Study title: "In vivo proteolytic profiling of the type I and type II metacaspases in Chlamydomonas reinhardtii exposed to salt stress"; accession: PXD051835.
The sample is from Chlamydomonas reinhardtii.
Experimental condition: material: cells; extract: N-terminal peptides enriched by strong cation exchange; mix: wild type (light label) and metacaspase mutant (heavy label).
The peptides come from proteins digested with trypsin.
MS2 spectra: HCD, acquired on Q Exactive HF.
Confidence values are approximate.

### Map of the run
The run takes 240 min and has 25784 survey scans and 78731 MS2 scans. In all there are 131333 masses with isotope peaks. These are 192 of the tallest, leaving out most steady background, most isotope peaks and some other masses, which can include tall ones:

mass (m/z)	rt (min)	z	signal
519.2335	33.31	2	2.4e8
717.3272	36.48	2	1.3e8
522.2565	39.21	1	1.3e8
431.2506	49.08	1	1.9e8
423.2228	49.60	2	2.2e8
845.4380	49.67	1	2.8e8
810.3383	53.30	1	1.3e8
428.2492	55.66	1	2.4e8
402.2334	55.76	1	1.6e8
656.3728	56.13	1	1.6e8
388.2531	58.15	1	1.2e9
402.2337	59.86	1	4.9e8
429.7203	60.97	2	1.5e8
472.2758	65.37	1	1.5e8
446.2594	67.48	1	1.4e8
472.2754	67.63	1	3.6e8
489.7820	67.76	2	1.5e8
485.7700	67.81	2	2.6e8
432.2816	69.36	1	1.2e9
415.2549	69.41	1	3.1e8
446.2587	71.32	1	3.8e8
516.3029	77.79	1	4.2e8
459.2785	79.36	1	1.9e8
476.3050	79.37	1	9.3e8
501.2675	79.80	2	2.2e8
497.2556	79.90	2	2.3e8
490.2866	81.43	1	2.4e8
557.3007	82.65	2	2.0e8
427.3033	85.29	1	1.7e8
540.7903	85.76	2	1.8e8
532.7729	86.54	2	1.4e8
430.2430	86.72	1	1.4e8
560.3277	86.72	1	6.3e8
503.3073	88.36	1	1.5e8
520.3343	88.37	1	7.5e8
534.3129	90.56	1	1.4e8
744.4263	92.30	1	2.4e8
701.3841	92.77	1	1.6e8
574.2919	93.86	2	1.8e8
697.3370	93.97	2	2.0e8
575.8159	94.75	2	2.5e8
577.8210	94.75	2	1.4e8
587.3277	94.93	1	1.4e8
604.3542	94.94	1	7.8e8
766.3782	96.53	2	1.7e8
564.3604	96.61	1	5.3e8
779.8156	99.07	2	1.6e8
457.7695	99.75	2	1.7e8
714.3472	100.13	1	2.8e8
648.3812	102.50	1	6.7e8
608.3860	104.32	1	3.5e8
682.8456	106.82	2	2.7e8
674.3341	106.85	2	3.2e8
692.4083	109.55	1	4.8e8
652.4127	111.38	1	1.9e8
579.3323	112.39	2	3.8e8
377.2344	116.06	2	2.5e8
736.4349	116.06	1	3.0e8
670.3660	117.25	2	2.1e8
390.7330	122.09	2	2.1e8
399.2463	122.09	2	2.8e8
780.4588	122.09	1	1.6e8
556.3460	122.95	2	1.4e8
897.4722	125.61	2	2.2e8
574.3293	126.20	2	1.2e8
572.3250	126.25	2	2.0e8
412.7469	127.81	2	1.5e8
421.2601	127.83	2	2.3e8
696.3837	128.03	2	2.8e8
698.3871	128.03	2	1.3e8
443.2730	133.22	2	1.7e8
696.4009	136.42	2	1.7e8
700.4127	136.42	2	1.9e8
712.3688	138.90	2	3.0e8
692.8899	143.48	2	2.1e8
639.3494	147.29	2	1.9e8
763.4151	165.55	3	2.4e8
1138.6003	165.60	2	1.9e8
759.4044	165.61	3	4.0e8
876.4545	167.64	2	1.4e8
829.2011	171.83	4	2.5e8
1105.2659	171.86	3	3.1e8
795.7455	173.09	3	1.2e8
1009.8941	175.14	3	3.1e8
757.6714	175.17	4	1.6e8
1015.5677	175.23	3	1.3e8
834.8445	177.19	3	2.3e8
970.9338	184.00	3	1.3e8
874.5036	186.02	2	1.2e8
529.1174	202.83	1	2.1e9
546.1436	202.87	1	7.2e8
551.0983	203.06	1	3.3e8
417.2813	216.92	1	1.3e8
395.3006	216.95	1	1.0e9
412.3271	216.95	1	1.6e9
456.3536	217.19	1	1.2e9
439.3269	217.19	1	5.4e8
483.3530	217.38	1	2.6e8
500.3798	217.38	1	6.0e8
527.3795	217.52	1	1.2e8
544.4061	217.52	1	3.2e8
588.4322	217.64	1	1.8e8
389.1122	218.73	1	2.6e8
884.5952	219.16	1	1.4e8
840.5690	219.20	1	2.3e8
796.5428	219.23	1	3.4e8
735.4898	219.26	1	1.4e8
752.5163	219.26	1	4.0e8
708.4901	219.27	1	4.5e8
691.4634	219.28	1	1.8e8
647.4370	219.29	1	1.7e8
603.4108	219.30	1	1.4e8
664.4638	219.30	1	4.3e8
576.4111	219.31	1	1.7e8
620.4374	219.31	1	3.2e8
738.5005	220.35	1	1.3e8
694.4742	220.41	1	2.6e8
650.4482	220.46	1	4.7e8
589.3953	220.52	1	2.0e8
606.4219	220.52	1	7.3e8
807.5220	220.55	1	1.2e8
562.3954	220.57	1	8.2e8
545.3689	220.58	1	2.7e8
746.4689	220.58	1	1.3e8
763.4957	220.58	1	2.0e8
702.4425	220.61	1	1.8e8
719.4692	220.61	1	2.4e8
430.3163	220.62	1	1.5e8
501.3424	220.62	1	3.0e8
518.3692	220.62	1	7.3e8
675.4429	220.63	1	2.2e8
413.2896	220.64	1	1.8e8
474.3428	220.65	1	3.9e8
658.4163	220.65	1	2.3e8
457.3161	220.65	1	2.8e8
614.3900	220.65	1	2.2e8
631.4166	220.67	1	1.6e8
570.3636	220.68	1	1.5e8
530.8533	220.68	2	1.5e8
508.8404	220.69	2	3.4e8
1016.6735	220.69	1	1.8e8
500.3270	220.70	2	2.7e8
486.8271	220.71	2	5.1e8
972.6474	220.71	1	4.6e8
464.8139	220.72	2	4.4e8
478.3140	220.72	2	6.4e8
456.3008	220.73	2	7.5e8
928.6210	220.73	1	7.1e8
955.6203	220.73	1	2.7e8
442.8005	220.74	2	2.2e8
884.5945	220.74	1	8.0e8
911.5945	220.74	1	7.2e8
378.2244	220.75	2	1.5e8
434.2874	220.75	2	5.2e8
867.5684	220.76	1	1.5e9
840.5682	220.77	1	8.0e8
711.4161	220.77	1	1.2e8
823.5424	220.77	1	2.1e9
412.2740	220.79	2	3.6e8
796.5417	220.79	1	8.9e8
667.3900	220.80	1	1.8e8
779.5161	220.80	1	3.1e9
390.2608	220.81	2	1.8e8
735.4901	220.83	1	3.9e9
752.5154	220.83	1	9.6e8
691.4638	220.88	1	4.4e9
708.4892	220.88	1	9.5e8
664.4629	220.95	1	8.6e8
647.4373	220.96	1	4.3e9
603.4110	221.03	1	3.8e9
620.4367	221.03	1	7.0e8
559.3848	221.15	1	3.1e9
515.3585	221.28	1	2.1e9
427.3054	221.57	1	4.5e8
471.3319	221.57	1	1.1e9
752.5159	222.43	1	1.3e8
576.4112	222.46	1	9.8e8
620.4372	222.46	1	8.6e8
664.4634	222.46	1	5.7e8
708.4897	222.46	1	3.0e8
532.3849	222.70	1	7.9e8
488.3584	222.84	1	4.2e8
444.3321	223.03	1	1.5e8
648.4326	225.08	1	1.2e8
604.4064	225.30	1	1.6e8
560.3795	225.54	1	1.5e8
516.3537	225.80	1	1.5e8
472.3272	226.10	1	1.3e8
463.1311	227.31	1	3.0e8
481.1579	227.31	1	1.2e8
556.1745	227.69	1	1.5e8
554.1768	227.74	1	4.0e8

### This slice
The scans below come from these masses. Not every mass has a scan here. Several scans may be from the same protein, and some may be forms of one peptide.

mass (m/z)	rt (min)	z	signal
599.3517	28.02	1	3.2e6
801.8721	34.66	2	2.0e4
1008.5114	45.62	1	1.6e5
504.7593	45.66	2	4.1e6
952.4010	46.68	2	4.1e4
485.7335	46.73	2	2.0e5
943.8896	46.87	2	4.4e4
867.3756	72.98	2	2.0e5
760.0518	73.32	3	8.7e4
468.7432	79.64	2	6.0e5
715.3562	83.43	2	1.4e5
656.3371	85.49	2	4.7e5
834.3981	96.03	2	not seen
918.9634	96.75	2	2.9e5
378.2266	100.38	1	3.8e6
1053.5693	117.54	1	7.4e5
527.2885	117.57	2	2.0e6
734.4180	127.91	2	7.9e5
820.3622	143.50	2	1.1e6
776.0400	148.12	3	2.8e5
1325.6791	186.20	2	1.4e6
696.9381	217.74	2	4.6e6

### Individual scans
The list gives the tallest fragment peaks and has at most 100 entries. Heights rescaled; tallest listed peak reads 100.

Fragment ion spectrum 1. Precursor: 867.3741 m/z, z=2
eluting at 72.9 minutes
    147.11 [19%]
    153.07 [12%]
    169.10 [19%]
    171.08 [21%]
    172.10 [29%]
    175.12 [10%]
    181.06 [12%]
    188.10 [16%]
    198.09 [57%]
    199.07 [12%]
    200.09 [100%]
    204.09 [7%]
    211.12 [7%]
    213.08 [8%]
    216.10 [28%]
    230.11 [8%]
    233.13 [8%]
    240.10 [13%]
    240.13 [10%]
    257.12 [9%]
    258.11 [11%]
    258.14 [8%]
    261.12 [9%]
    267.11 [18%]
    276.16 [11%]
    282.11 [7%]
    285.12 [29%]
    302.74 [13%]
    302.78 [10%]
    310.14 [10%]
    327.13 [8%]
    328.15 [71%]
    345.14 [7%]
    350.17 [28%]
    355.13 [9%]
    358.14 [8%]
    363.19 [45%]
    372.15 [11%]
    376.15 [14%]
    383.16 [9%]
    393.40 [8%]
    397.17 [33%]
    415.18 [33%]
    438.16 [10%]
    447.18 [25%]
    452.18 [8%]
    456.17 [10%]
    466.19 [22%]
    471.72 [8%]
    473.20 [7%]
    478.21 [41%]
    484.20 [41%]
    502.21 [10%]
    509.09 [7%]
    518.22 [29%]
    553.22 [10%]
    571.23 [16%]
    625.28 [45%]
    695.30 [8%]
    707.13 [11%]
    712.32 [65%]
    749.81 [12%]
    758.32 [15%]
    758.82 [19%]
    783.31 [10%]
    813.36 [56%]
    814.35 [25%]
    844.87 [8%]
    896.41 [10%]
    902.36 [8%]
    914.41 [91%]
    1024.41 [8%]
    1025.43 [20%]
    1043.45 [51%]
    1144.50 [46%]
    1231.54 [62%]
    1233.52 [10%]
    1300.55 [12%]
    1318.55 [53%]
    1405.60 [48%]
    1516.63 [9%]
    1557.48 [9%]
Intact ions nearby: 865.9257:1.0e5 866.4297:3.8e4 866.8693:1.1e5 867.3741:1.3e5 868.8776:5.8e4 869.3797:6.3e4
Possible sequences:
* AEQSSSTETTSFDSEK (99%)
Annotation: 147.11 [y1], 276.16 [y2], 363.19 [y3], 478.21 [y4], 625.28 [y5], 712.32 [y6], 813.36 [y7], 914.41 [y8], 1043.45 [y9], 1144.50 [y10], 1231.54 [y11], 1318.55 [y12], 1405.60 [y13], 258.14 [y2-H2O], 896.41 [y8-H2O], 1025.43 [y9-H2O], 1300.55 [y12-H2O], 1516.63 [y14-NH3], 758.32 [y14-H2O(2+)], 758.82 [y14-NH3(2+)], 188.10 [internal QS-CO], 198.09 [internal QS-H2O], 216.10 [internal QS], 240.10 [internal EQ-H2O], 258.11 [internal EQ], 327.13 [internal EQS-H2O], 345.14 [internal EQS]

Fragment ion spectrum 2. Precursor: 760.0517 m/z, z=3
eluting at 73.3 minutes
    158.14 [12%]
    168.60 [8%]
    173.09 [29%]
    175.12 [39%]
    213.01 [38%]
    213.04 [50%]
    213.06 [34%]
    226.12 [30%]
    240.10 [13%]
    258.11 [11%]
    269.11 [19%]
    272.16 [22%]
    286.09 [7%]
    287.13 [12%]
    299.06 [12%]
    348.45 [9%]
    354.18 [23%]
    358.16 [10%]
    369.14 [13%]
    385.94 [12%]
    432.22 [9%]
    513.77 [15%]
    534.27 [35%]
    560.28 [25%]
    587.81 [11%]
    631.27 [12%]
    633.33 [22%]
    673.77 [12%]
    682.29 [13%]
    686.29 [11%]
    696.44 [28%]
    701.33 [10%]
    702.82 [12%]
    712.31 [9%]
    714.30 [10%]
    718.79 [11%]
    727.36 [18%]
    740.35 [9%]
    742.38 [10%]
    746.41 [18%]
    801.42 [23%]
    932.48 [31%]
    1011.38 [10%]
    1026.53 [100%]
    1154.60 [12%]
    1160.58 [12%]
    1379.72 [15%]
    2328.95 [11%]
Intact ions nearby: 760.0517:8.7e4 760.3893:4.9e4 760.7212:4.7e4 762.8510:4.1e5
Possible sequences:
* TAVIEQEQPQQPQQLQEQR (99%)
Annotation: 175.12 [y1], 432.22 [y3], 560.28 [y4], 801.42 [y6], 1026.53 [y8], 513.77 [y8(2+)], 1154.60 [y9], 1379.72 [y11], 173.09 [b2], 272.16 [b3], 354.18 [internal QPQ]

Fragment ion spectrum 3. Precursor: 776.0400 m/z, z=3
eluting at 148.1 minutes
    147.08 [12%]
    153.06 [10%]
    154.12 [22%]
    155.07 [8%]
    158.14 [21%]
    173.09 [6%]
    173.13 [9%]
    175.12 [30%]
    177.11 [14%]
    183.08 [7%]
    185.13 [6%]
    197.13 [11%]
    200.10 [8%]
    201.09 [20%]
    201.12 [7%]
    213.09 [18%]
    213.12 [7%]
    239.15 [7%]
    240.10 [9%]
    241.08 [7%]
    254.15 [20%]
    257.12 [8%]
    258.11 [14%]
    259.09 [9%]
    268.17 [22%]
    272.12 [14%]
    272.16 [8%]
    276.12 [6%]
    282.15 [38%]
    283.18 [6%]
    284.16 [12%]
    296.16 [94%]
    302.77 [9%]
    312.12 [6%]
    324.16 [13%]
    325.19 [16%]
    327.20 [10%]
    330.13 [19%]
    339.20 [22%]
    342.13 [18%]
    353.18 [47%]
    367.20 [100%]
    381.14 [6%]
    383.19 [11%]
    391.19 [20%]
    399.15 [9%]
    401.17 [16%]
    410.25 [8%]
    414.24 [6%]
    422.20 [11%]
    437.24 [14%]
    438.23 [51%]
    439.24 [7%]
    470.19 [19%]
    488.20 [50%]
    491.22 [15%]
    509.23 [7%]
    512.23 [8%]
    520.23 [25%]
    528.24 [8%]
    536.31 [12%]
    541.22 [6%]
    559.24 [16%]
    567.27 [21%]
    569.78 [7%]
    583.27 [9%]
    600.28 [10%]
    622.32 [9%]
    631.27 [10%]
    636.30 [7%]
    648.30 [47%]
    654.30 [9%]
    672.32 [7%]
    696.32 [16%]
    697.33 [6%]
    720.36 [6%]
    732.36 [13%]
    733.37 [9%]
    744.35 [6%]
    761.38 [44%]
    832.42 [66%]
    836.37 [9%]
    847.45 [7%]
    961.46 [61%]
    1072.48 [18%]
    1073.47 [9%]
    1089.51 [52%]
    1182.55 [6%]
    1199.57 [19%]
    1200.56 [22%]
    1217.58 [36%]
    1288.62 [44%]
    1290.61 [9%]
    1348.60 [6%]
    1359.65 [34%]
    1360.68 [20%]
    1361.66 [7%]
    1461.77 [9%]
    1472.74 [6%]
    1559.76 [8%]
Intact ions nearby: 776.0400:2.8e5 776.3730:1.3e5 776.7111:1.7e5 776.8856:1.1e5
Possible sequences:
* (-17.03)-QALAAEEASLAAQQEALQESER (99%)
Annotation: 175.12 [y1], 391.19 [y3], 520.23 [y4], 648.30 [y5], 761.38 [y6], 832.42 [y7], 961.46 [y8], 1089.51 [y9], 1217.58 [y10], 1288.62 [y11], 1359.65 [y12], 1472.74 [y13], 1559.76 [y14], 183.08 [b2], 296.16 [b3], 367.20 [b4], 438.23 [b5], 567.27 [b6], 696.32 [b7], 631.27 [y5-NH3], 744.35 [y6-NH3], 1072.48 [y9-NH3], 1199.57 [y10-H2O], 1200.56 [y10-NH3], 600.28 [y10-H2O(2+)], 636.30 [y11-NH3(2+)], 836.37 [b9-H2O], 268.17 [a3], 339.20 [a4], 173.09 [internal AE-CO], 173.13 [internal SL-CO], 185.13 [internal AL], 200.10 [internal AQ], 201.09 [internal AE], 201.12 [internal SL], 240.10 [internal QE-H2O], 241.08 [internal EE-H2O], 254.15 [internal ASL-H2O], 257.12 [internal QQ], 258.11 [internal QE], 259.09 [internal EE], 272.12 [internal AAE], 272.16 [internal ASL], 312.12 [internal AEE-H2O], 327.20 [internal ALAA], 330.13 [internal AEE], 401.17 [internal AAEE]

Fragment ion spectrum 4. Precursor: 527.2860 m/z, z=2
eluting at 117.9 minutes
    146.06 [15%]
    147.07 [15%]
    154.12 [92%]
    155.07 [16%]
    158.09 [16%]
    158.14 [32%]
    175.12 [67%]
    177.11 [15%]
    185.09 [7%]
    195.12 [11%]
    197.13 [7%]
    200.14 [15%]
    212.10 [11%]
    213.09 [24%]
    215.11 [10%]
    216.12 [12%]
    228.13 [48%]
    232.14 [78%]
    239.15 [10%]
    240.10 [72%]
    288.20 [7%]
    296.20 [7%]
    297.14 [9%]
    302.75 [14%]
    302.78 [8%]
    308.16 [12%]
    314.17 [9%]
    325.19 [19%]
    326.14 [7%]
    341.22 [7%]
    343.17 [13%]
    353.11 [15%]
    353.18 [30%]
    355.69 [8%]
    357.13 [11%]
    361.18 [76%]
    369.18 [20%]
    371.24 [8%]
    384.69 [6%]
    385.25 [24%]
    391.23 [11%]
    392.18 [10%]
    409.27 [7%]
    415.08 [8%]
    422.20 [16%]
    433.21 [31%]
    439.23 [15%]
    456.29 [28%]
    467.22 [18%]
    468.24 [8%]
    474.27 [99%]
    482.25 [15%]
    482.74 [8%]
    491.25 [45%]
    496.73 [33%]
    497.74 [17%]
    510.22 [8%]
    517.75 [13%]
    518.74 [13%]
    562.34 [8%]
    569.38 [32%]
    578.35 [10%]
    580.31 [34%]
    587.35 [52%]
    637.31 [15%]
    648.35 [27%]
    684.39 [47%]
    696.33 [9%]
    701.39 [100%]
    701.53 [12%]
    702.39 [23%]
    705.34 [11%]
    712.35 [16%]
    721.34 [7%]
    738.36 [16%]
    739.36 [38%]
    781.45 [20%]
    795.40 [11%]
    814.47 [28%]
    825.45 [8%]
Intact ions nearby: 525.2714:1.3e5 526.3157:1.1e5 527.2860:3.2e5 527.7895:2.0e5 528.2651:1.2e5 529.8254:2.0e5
Possible sequences:
* (-17.03)-QQINLLEGR (99%)
Annotation: 175.12 [y1], 232.14 [y2], 361.18 [y3], 474.27 [y4], 587.35 [y5], 701.39 [y6], 240.10 [b2], 353.18 [b3], 467.22 [b4], 580.31 [b5], 158.09 [y1-NH3], 215.11 [y2-NH3], 343.17 [y3-H2O], 212.10 [a2], 325.19 [a3], 439.23 [a4], 341.22 [internal INL]

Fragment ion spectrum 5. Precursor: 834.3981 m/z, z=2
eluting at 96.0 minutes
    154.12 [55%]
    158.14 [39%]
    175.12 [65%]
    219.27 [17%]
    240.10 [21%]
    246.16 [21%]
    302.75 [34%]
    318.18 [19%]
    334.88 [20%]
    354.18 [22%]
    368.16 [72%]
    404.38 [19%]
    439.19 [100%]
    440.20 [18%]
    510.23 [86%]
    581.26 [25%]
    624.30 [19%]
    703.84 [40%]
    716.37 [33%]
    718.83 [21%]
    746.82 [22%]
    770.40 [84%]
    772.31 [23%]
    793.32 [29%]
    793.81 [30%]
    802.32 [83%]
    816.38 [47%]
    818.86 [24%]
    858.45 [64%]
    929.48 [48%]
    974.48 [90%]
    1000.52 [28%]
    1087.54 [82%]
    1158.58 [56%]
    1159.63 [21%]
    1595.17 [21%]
Possible sequences:
* (-17.03)-QQQAAASAAAAAAEAQAR (90%)
Annotation: 175.12 [y1], 246.16 [y2], 716.37 [y7], 858.45 [y9], 929.48 [y10], 1000.52 [y11], 1087.54 [y12], 1158.58 [y13], 240.10 [b2], 368.16 [b3], 439.19 [b4], 510.23 [b5], 581.26 [b6]

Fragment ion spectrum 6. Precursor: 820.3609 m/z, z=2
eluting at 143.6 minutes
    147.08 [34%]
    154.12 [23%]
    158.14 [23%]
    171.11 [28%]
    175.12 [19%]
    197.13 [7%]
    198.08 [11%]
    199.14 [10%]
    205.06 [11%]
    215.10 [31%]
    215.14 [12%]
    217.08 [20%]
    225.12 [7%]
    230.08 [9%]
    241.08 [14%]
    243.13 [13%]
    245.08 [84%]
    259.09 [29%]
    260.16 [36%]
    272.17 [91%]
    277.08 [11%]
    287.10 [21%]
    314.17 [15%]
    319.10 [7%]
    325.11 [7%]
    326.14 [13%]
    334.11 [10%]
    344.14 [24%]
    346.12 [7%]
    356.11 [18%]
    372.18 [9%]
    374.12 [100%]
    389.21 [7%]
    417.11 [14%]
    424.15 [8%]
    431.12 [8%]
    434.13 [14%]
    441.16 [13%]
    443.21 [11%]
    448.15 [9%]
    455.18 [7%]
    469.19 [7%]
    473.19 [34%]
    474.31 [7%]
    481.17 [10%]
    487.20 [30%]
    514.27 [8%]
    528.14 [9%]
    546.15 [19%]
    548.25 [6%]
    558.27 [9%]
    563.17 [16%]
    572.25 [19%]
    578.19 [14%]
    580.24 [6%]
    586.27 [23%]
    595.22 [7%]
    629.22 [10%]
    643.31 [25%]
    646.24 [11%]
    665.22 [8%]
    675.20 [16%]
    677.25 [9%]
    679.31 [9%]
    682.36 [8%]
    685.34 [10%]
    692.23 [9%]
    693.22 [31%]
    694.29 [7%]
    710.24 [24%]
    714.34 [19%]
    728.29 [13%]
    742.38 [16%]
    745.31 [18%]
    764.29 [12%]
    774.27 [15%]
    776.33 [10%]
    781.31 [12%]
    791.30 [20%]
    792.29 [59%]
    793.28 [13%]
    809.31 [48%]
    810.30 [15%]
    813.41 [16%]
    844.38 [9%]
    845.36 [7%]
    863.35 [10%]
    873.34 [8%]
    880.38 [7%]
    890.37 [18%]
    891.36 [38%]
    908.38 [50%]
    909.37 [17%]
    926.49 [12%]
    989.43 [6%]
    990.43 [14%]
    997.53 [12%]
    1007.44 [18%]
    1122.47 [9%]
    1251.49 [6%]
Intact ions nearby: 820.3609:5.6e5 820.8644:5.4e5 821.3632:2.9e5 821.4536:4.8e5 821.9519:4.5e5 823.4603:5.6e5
Possible sequences:
* DNGM(+15.99)EFVVVDEELGA (99%)
Annotation: 147.08 [y2], 260.16 [y3], 230.08 [b2], 287.10 [b3], 434.13 [b4], 563.17 [b5], 710.24 [b6], 809.31 [b7], 908.38 [b8], 1007.44 [b9], 1122.47 [b10], 417.11 [b4-NH3], 546.15 [b5-NH3], 692.23 [b6-H2O], 693.22 [b6-NH3], 745.31 [b7-CH4SO], 791.30 [b7-H2O], 792.29 [b7-NH3], 844.38 [b8-CH4SO], 890.37 [b8-H2O], 891.36 [b8-NH3], 989.43 [b9-H2O], 990.43 [b9-NH3], 781.31 [a7], 880.38 [a8], 314.17 [internal VVD], 319.10 [internal NGM(+15.99)], 334.11 [internal GM(+15.99)E], 344.14 [internal VDE], 356.11 [internal DEE-H2O], 372.18 [internal EEL], 374.12 [internal DEE], 424.15 [internal M(+15.99)EF], 443.21 [internal VVDE], 448.15 [internal NGM(+15.99)E], 473.19 [internal VDEE], 481.17 [internal GM(+15.99)EF], 487.20 [internal DEEL]

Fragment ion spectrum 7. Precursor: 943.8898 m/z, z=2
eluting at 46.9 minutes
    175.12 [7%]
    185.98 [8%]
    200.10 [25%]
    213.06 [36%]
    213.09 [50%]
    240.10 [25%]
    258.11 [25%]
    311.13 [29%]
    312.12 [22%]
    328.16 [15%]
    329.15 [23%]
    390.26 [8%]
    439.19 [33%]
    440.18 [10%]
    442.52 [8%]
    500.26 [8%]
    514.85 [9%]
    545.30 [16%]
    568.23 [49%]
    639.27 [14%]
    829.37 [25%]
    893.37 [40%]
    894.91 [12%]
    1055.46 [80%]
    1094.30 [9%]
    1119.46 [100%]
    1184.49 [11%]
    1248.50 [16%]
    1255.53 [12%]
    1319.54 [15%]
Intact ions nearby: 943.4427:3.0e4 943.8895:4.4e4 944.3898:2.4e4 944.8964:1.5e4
Possible sequences:
* (-17.03)-QQAQEAEPEPESM(+15.99)EER (99%)
Annotation: 175.12 [y1], 893.37 [y7], 1119.46 [y9], 1248.50 [y10], 1319.54 [y11], 240.10 [b2], 311.13 [b3], 439.19 [b4], 568.23 [b5], 639.27 [b6], 829.37 [y7-CH4SO], 1055.46 [y9-CH4SO], 200.10 [internal QA], 258.11 [internal QE], 328.16 [internal QAQ], 329.15 [internal AQE]

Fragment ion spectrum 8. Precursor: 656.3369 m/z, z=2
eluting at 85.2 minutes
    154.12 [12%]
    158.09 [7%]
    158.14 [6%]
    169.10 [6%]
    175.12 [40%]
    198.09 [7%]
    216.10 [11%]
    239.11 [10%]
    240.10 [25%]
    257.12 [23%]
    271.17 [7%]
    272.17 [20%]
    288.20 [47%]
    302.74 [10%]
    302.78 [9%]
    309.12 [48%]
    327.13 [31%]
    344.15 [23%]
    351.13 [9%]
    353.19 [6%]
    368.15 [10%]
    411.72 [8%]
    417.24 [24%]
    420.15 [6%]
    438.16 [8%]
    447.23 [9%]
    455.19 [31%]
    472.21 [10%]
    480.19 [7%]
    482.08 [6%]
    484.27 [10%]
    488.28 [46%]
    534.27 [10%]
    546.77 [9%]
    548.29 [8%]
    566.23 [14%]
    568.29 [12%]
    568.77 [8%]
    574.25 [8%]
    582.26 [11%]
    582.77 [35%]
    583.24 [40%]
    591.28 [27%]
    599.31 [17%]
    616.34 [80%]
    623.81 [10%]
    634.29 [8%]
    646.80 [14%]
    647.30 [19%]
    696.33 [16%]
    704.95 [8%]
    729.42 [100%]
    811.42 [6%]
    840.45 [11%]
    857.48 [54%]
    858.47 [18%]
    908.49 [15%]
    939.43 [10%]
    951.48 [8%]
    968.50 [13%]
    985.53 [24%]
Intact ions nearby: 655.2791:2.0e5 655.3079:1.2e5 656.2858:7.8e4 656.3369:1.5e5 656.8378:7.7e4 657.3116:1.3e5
Possible sequences:
* (-17.03)-QSQQQLQAELR (99%)
Annotation: 175.12 [y1], 288.20 [y2], 417.24 [y3], 488.28 [y4], 616.34 [y5], 729.42 [y6], 857.48 [y7], 985.53 [y8], 327.13 [b3], 455.19 [b4], 583.24 [b5], 696.33 [b6], 158.09 [y1-NH3], 271.17 [y2-NH3], 599.31 [y5-NH3], 840.45 [y7-NH3], 484.27 [y8-H2O(2+)], 548.29 [y9-H2O(2+)], 309.12 [b3-H2O], 438.16 [b4-NH3], 198.09 [internal SQ-H2O], 216.10 [internal SQ], 257.12 [internal QQ], 344.15 [internal SQQ]

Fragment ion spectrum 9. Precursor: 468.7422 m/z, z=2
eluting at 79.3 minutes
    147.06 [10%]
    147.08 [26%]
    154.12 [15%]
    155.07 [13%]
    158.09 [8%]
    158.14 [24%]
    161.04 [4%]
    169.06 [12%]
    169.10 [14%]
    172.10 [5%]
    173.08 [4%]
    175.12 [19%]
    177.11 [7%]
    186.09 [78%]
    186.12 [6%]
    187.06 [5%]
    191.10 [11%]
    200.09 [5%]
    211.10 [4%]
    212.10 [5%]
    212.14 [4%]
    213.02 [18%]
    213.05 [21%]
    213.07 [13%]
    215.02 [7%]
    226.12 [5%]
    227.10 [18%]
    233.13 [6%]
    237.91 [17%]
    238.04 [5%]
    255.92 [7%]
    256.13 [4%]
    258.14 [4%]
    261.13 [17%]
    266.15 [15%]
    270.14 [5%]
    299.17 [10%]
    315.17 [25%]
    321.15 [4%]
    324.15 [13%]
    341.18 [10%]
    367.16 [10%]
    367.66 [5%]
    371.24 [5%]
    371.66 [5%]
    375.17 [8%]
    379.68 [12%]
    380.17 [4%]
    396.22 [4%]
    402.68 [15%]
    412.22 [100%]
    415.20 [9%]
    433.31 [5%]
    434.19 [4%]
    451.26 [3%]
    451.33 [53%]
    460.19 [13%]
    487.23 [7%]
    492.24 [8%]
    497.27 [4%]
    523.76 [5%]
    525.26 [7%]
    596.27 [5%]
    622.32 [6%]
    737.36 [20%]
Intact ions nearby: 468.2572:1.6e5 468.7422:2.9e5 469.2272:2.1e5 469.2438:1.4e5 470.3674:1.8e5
Possible sequences:
* ANLPEPPAGA (99%)
Annotation: 147.08 [y2], 315.17 [y4], 412.22 [y5], 186.09 [b2], 299.17 [b3], 396.22 [b4], 525.26 [b5], 622.32 [b6], 169.06 [b2-NH3], 158.09 [a2], 497.27 [a5], 226.12 [internal PAG], 266.15 [internal PPA], 324.15 [internal PEP]

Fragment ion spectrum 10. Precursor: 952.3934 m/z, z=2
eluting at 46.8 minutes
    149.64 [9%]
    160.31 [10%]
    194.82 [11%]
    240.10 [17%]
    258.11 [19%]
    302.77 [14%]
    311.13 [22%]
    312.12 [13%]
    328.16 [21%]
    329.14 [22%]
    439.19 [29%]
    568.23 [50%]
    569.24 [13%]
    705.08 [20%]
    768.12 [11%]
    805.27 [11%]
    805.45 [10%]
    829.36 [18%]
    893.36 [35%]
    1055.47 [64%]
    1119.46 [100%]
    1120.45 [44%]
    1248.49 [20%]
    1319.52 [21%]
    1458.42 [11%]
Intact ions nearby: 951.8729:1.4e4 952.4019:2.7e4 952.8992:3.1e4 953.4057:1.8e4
Against scan 7, the neutral mass is about 17.01 Da heavier. The peaks in common include that scan's y7, y9, y10 and y11.
Possible sequences:
* QQAQEAEPEPESM(+15.99)EER (90%)
Annotation: 893.36 [y7], 1119.46 [y9], 1248.49 [y10], 1319.52 [y11], 328.16 [b3], 829.36 [y7-CH4SO], 240.10 [b2-NH3], 311.13 [b3-NH3], 439.19 [b4-NH3], 568.23 [b5-NH3], 258.11 [internal QE], 329.14 [internal AQE]

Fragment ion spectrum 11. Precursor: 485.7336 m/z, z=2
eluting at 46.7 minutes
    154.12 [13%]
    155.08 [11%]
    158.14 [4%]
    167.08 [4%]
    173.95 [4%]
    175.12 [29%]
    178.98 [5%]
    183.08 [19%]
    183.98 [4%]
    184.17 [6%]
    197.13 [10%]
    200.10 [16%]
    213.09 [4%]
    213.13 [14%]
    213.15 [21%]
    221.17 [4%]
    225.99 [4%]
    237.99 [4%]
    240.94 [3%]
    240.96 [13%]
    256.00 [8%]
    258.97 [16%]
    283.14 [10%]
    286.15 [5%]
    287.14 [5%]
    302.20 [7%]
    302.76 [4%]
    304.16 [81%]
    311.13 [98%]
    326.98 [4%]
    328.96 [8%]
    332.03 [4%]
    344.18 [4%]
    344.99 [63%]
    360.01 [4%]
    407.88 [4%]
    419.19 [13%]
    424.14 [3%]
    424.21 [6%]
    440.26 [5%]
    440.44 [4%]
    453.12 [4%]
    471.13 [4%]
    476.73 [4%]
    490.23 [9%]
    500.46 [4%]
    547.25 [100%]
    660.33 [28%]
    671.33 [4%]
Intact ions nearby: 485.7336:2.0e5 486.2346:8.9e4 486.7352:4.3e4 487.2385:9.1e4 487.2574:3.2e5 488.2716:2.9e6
Possible sequences:
* (-17.03)-QAQLGADER (99%)
Annotation: 175.12 [y1], 304.16 [y2], 419.19 [y3], 490.23 [y4], 547.25 [y5], 660.33 [y6], 183.08 [b2], 311.13 [b3], 424.21 [b4], 286.15 [y2-H2O], 287.14 [y2-NH3], 155.08 [a2], 283.14 [a3], 476.73 [p-H2O(2+)], 200.10 [internal AQ]

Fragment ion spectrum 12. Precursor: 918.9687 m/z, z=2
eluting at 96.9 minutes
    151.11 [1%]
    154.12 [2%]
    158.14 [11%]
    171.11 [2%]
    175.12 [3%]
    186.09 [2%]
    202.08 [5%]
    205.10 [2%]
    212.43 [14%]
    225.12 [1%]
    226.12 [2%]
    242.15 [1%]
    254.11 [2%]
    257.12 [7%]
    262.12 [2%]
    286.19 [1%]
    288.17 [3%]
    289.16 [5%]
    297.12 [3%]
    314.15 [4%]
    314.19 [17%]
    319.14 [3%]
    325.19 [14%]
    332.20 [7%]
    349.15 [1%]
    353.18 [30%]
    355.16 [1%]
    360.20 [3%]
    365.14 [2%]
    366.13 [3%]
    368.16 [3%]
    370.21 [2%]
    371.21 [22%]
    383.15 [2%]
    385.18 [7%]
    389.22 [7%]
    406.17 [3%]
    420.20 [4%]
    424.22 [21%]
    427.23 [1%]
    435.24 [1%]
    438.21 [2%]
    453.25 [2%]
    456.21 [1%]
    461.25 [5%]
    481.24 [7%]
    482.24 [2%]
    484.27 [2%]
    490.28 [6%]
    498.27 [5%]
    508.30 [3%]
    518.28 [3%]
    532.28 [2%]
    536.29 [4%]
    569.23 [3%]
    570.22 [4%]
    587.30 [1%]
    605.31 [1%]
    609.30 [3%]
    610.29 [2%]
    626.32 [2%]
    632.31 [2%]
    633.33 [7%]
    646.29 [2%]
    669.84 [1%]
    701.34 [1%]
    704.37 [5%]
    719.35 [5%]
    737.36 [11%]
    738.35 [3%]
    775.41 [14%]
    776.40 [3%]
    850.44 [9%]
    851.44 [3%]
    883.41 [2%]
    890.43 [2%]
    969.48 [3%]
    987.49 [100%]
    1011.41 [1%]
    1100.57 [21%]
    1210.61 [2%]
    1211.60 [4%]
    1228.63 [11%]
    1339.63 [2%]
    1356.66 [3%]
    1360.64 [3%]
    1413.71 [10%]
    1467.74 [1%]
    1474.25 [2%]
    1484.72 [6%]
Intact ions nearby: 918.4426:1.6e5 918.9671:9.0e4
Possible sequences:
* (-17.03)-QAAVAGQQLPDAATATAGGR (99%)
Annotation: 175.12 [y1], 289.16 [y3], 360.20 [y4], 461.25 [y5], 532.28 [y6], 633.33 [y7], 704.37 [y8], 775.41 [y9], 890.43 [y10], 987.49 [y11], 1100.57 [y12], 1228.63 [y13], 1413.71 [y15], 1484.72 [y16], 254.11 [b3], 353.18 [b4], 424.22 [b5], 481.24 [b6], 609.30 [b7], 737.36 [b8], 850.44 [b9], 969.48 [y11-H2O], 1210.61 [y13-H2O], 1211.60 [y13-NH3], 669.84 [y14-H2O(2+)], 719.35 [b8-H2O], 226.12 [a3], 325.19 [a4], 453.25 [a6], 171.11 [internal AV], 186.09 [internal GQ], 242.15 [internal QL], 257.12 [internal QQ], 314.15 [internal GQQ], 355.16 [internal PDAA], 370.21 [internal QQL], 385.18 [internal AGQQ], 427.23 [internal GQQL], 456.21 [internal PDAAT]

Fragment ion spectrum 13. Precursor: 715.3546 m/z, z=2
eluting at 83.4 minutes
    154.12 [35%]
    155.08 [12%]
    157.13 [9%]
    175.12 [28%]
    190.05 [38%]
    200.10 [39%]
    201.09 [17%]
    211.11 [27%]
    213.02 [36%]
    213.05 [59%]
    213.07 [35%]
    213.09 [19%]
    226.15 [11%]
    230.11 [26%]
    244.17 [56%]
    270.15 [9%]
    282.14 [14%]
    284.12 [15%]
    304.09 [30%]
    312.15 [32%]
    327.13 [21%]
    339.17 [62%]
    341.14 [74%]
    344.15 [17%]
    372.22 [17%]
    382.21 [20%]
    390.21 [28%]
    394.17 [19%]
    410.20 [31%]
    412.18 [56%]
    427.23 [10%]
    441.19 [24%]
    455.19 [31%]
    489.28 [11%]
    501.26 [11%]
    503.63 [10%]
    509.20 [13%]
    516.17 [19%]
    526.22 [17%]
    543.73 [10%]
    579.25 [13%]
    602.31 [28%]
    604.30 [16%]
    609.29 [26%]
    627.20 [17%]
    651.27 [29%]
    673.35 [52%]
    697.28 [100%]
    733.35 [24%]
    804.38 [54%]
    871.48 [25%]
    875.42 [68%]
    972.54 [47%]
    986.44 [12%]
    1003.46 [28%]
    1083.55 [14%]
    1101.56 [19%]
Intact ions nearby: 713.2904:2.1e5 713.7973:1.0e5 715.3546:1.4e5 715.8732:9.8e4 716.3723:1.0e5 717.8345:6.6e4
Possible sequences:
* QGLGAQAAEDVSQR (99%)
Annotation: 175.12 [y1], 390.21 [y3], 489.28 [y4], 604.30 [y5], 733.35 [y6], 804.38 [y7], 875.42 [y8], 427.23 [b5], 986.44 [y9-NH3], 282.14 [b3-NH3], 339.17 [b4-NH3], 410.20 [b5-NH3]

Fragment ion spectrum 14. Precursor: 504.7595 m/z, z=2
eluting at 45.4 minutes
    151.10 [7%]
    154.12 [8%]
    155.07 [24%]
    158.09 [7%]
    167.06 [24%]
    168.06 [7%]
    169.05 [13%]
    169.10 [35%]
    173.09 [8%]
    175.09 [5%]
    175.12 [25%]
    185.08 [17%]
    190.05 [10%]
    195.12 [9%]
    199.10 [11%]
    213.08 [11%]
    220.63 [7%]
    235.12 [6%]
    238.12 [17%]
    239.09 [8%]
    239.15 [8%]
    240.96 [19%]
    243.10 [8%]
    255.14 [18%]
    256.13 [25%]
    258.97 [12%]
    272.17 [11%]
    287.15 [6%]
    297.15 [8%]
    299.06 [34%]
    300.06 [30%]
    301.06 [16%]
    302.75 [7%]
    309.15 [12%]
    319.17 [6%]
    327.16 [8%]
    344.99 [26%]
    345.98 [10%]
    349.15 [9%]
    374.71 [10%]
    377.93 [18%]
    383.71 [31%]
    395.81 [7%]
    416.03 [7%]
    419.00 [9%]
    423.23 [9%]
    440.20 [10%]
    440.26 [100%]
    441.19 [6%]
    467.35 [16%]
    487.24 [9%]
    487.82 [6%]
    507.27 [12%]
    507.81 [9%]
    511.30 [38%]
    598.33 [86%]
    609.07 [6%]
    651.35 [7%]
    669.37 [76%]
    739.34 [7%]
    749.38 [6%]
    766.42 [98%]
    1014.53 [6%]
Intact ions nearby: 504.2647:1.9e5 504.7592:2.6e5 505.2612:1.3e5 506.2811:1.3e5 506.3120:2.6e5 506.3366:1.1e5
Possible sequences:
* (+42.01)-AEPASAPAPR (99%)
Annotation: 175.12 [y1], 272.17 [y2], 440.26 [y4], 511.30 [y5], 598.33 [y6], 669.37 [y7], 766.42 [y8], 383.71 [y8(2+)], 243.10 [b2], 158.09 [y1-NH3], 255.14 [y2-NH3], 423.23 [y4-NH3], 651.35 [y7-H2O], 749.38 [y8-NH3], 374.71 [y8-H2O(2+)], 169.10 [internal PA], 238.12 [internal PAS-H2O], 256.13 [internal PAS], 327.16 [internal PASA]

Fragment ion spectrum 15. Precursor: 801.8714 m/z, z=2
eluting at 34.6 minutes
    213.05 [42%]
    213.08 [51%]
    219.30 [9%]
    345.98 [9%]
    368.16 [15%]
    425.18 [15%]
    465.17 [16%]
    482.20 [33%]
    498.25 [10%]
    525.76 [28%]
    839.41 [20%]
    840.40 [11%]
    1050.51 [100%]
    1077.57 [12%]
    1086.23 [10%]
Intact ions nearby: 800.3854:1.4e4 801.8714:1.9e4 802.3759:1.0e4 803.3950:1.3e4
Possible sequences:
* (-17.03)-QQQGGAPGGPGGGGGPNAR (90%)
Annotation: 839.41 [y10], 1050.51 [y13], 525.76 [y13(2+)], 368.16 [b3], 425.18 [b4], 482.20 [b5], 465.17 [b5-NH3]

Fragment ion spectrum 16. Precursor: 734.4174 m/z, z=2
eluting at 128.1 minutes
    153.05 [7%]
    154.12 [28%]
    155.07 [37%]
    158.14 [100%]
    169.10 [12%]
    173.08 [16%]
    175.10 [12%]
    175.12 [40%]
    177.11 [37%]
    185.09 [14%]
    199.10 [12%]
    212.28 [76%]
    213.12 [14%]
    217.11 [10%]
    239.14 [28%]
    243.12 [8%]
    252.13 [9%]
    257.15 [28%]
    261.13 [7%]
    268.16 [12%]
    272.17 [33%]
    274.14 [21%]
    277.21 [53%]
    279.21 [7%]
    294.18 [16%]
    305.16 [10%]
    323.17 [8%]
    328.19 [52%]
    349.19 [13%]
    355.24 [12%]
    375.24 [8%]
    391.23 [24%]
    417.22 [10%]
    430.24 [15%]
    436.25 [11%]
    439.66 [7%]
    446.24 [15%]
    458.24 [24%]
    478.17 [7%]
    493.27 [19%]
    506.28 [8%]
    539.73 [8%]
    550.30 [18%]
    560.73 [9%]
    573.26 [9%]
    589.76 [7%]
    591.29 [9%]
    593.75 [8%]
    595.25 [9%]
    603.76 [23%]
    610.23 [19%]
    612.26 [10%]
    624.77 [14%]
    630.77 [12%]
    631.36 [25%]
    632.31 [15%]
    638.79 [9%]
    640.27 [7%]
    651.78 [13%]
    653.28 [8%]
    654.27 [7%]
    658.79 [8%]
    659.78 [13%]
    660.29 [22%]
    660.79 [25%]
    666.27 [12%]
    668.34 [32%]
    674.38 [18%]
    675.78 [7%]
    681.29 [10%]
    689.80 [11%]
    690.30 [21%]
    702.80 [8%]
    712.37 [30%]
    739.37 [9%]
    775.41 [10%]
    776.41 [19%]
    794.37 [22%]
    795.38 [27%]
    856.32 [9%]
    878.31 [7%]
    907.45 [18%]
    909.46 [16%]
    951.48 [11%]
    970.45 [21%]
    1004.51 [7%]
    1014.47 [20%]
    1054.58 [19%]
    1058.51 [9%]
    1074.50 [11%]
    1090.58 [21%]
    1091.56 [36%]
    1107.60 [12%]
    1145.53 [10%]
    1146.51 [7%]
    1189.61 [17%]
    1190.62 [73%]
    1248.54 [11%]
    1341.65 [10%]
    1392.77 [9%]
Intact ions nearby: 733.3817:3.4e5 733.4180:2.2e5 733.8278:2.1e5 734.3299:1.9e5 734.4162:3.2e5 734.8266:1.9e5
Possible sequences: not identified

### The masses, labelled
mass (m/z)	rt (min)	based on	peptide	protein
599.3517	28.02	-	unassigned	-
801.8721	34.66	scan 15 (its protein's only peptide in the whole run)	(-17.03)-QQQGGAPGGPGGGGGPNAR	Zinc finger PHD-type domain-containing protein (A0A2K3DDP7) (rests on one peptide)
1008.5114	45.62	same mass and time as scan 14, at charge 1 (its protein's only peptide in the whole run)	(+42.01)-AEPASAPAPR	Uncharacterized protein (A8ITR6) (rests on one peptide)
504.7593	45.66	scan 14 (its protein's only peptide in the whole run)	(+42.01)-AEPASAPAPR	Uncharacterized protein (A8ITR6) (rests on one peptide)
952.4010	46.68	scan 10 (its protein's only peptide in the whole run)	QQAQEAEPEPESM(+15.99)EER	Uncharacterized protein (A0A2K3CZI3) (rests on one peptide)
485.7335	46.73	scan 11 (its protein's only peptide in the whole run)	(-17.03)-QAQLGADER	CFAP43 (rests on one peptide)
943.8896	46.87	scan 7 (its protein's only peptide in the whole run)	(-17.03)-QQAQEAEPEPESM(+15.99)EER	Uncharacterized protein (A0A2K3CZI3) (rests on one peptide)
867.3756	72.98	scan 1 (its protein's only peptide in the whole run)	AEQSSSTETTSFDSEK	Cyanobacterial aminoacyl-tRNA synthetase CAAD domain-containing protein (A0A2K3DRS1) (rests on one peptide)
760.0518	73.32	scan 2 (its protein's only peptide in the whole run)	TAVIEQEQPQQPQQLQEQR	aminodeoxychorismate synthase (A0A2K3DXS3) (rests on one peptide)
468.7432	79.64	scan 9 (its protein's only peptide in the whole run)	ANLPEPPAGA	ELMO domain-containing protein (A0A2K3CQD2) (rests on one peptide)
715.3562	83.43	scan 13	QGLGAQAAEDVSQR	Uncharacterized protein (A0A2K3CR91)
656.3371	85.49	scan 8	(-17.03)-QSQQQLQAELR	ABM domain-containing protein (A0A2K3CZJ3)
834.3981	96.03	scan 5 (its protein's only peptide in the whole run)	(-17.03)-QQQAAASAAAAAAEAQAR	phytol kinase (A0A2K3CQX7) (rests on one peptide)
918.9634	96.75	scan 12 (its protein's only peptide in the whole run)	(-17.03)-QAAVAGQQLPDAATATAGGR	Mre11 DNA-binding domain-containing protein (A0A2K3D5Q6) (rests on one peptide)
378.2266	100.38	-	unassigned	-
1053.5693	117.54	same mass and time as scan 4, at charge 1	(-17.03)-QQINLLEGR	Uncharacterized protein (A0A2K3D9M9)
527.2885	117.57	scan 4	(-17.03)-QQINLLEGR	Uncharacterized protein (A0A2K3D9M9)
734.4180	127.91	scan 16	unassigned	-
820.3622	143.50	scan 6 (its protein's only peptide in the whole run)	DNGM(+15.99)EFVVVDEELGA	Ureidoglycolate hydrolase (A0A2K3DHW0) (rests on one peptide)
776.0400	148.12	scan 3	(-17.03)-QALAAEEASLAAQQEALQESER	Uncharacterized protein (A0A2K3CR91)
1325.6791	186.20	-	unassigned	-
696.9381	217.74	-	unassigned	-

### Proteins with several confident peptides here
- Scans 3 and 13: 2 peptides of Uncharacterized protein (CHLRE_17g734350v5, A0A2K3CR91). These scans cover residues 415-428 and 1135-1156 of its 1694 residues.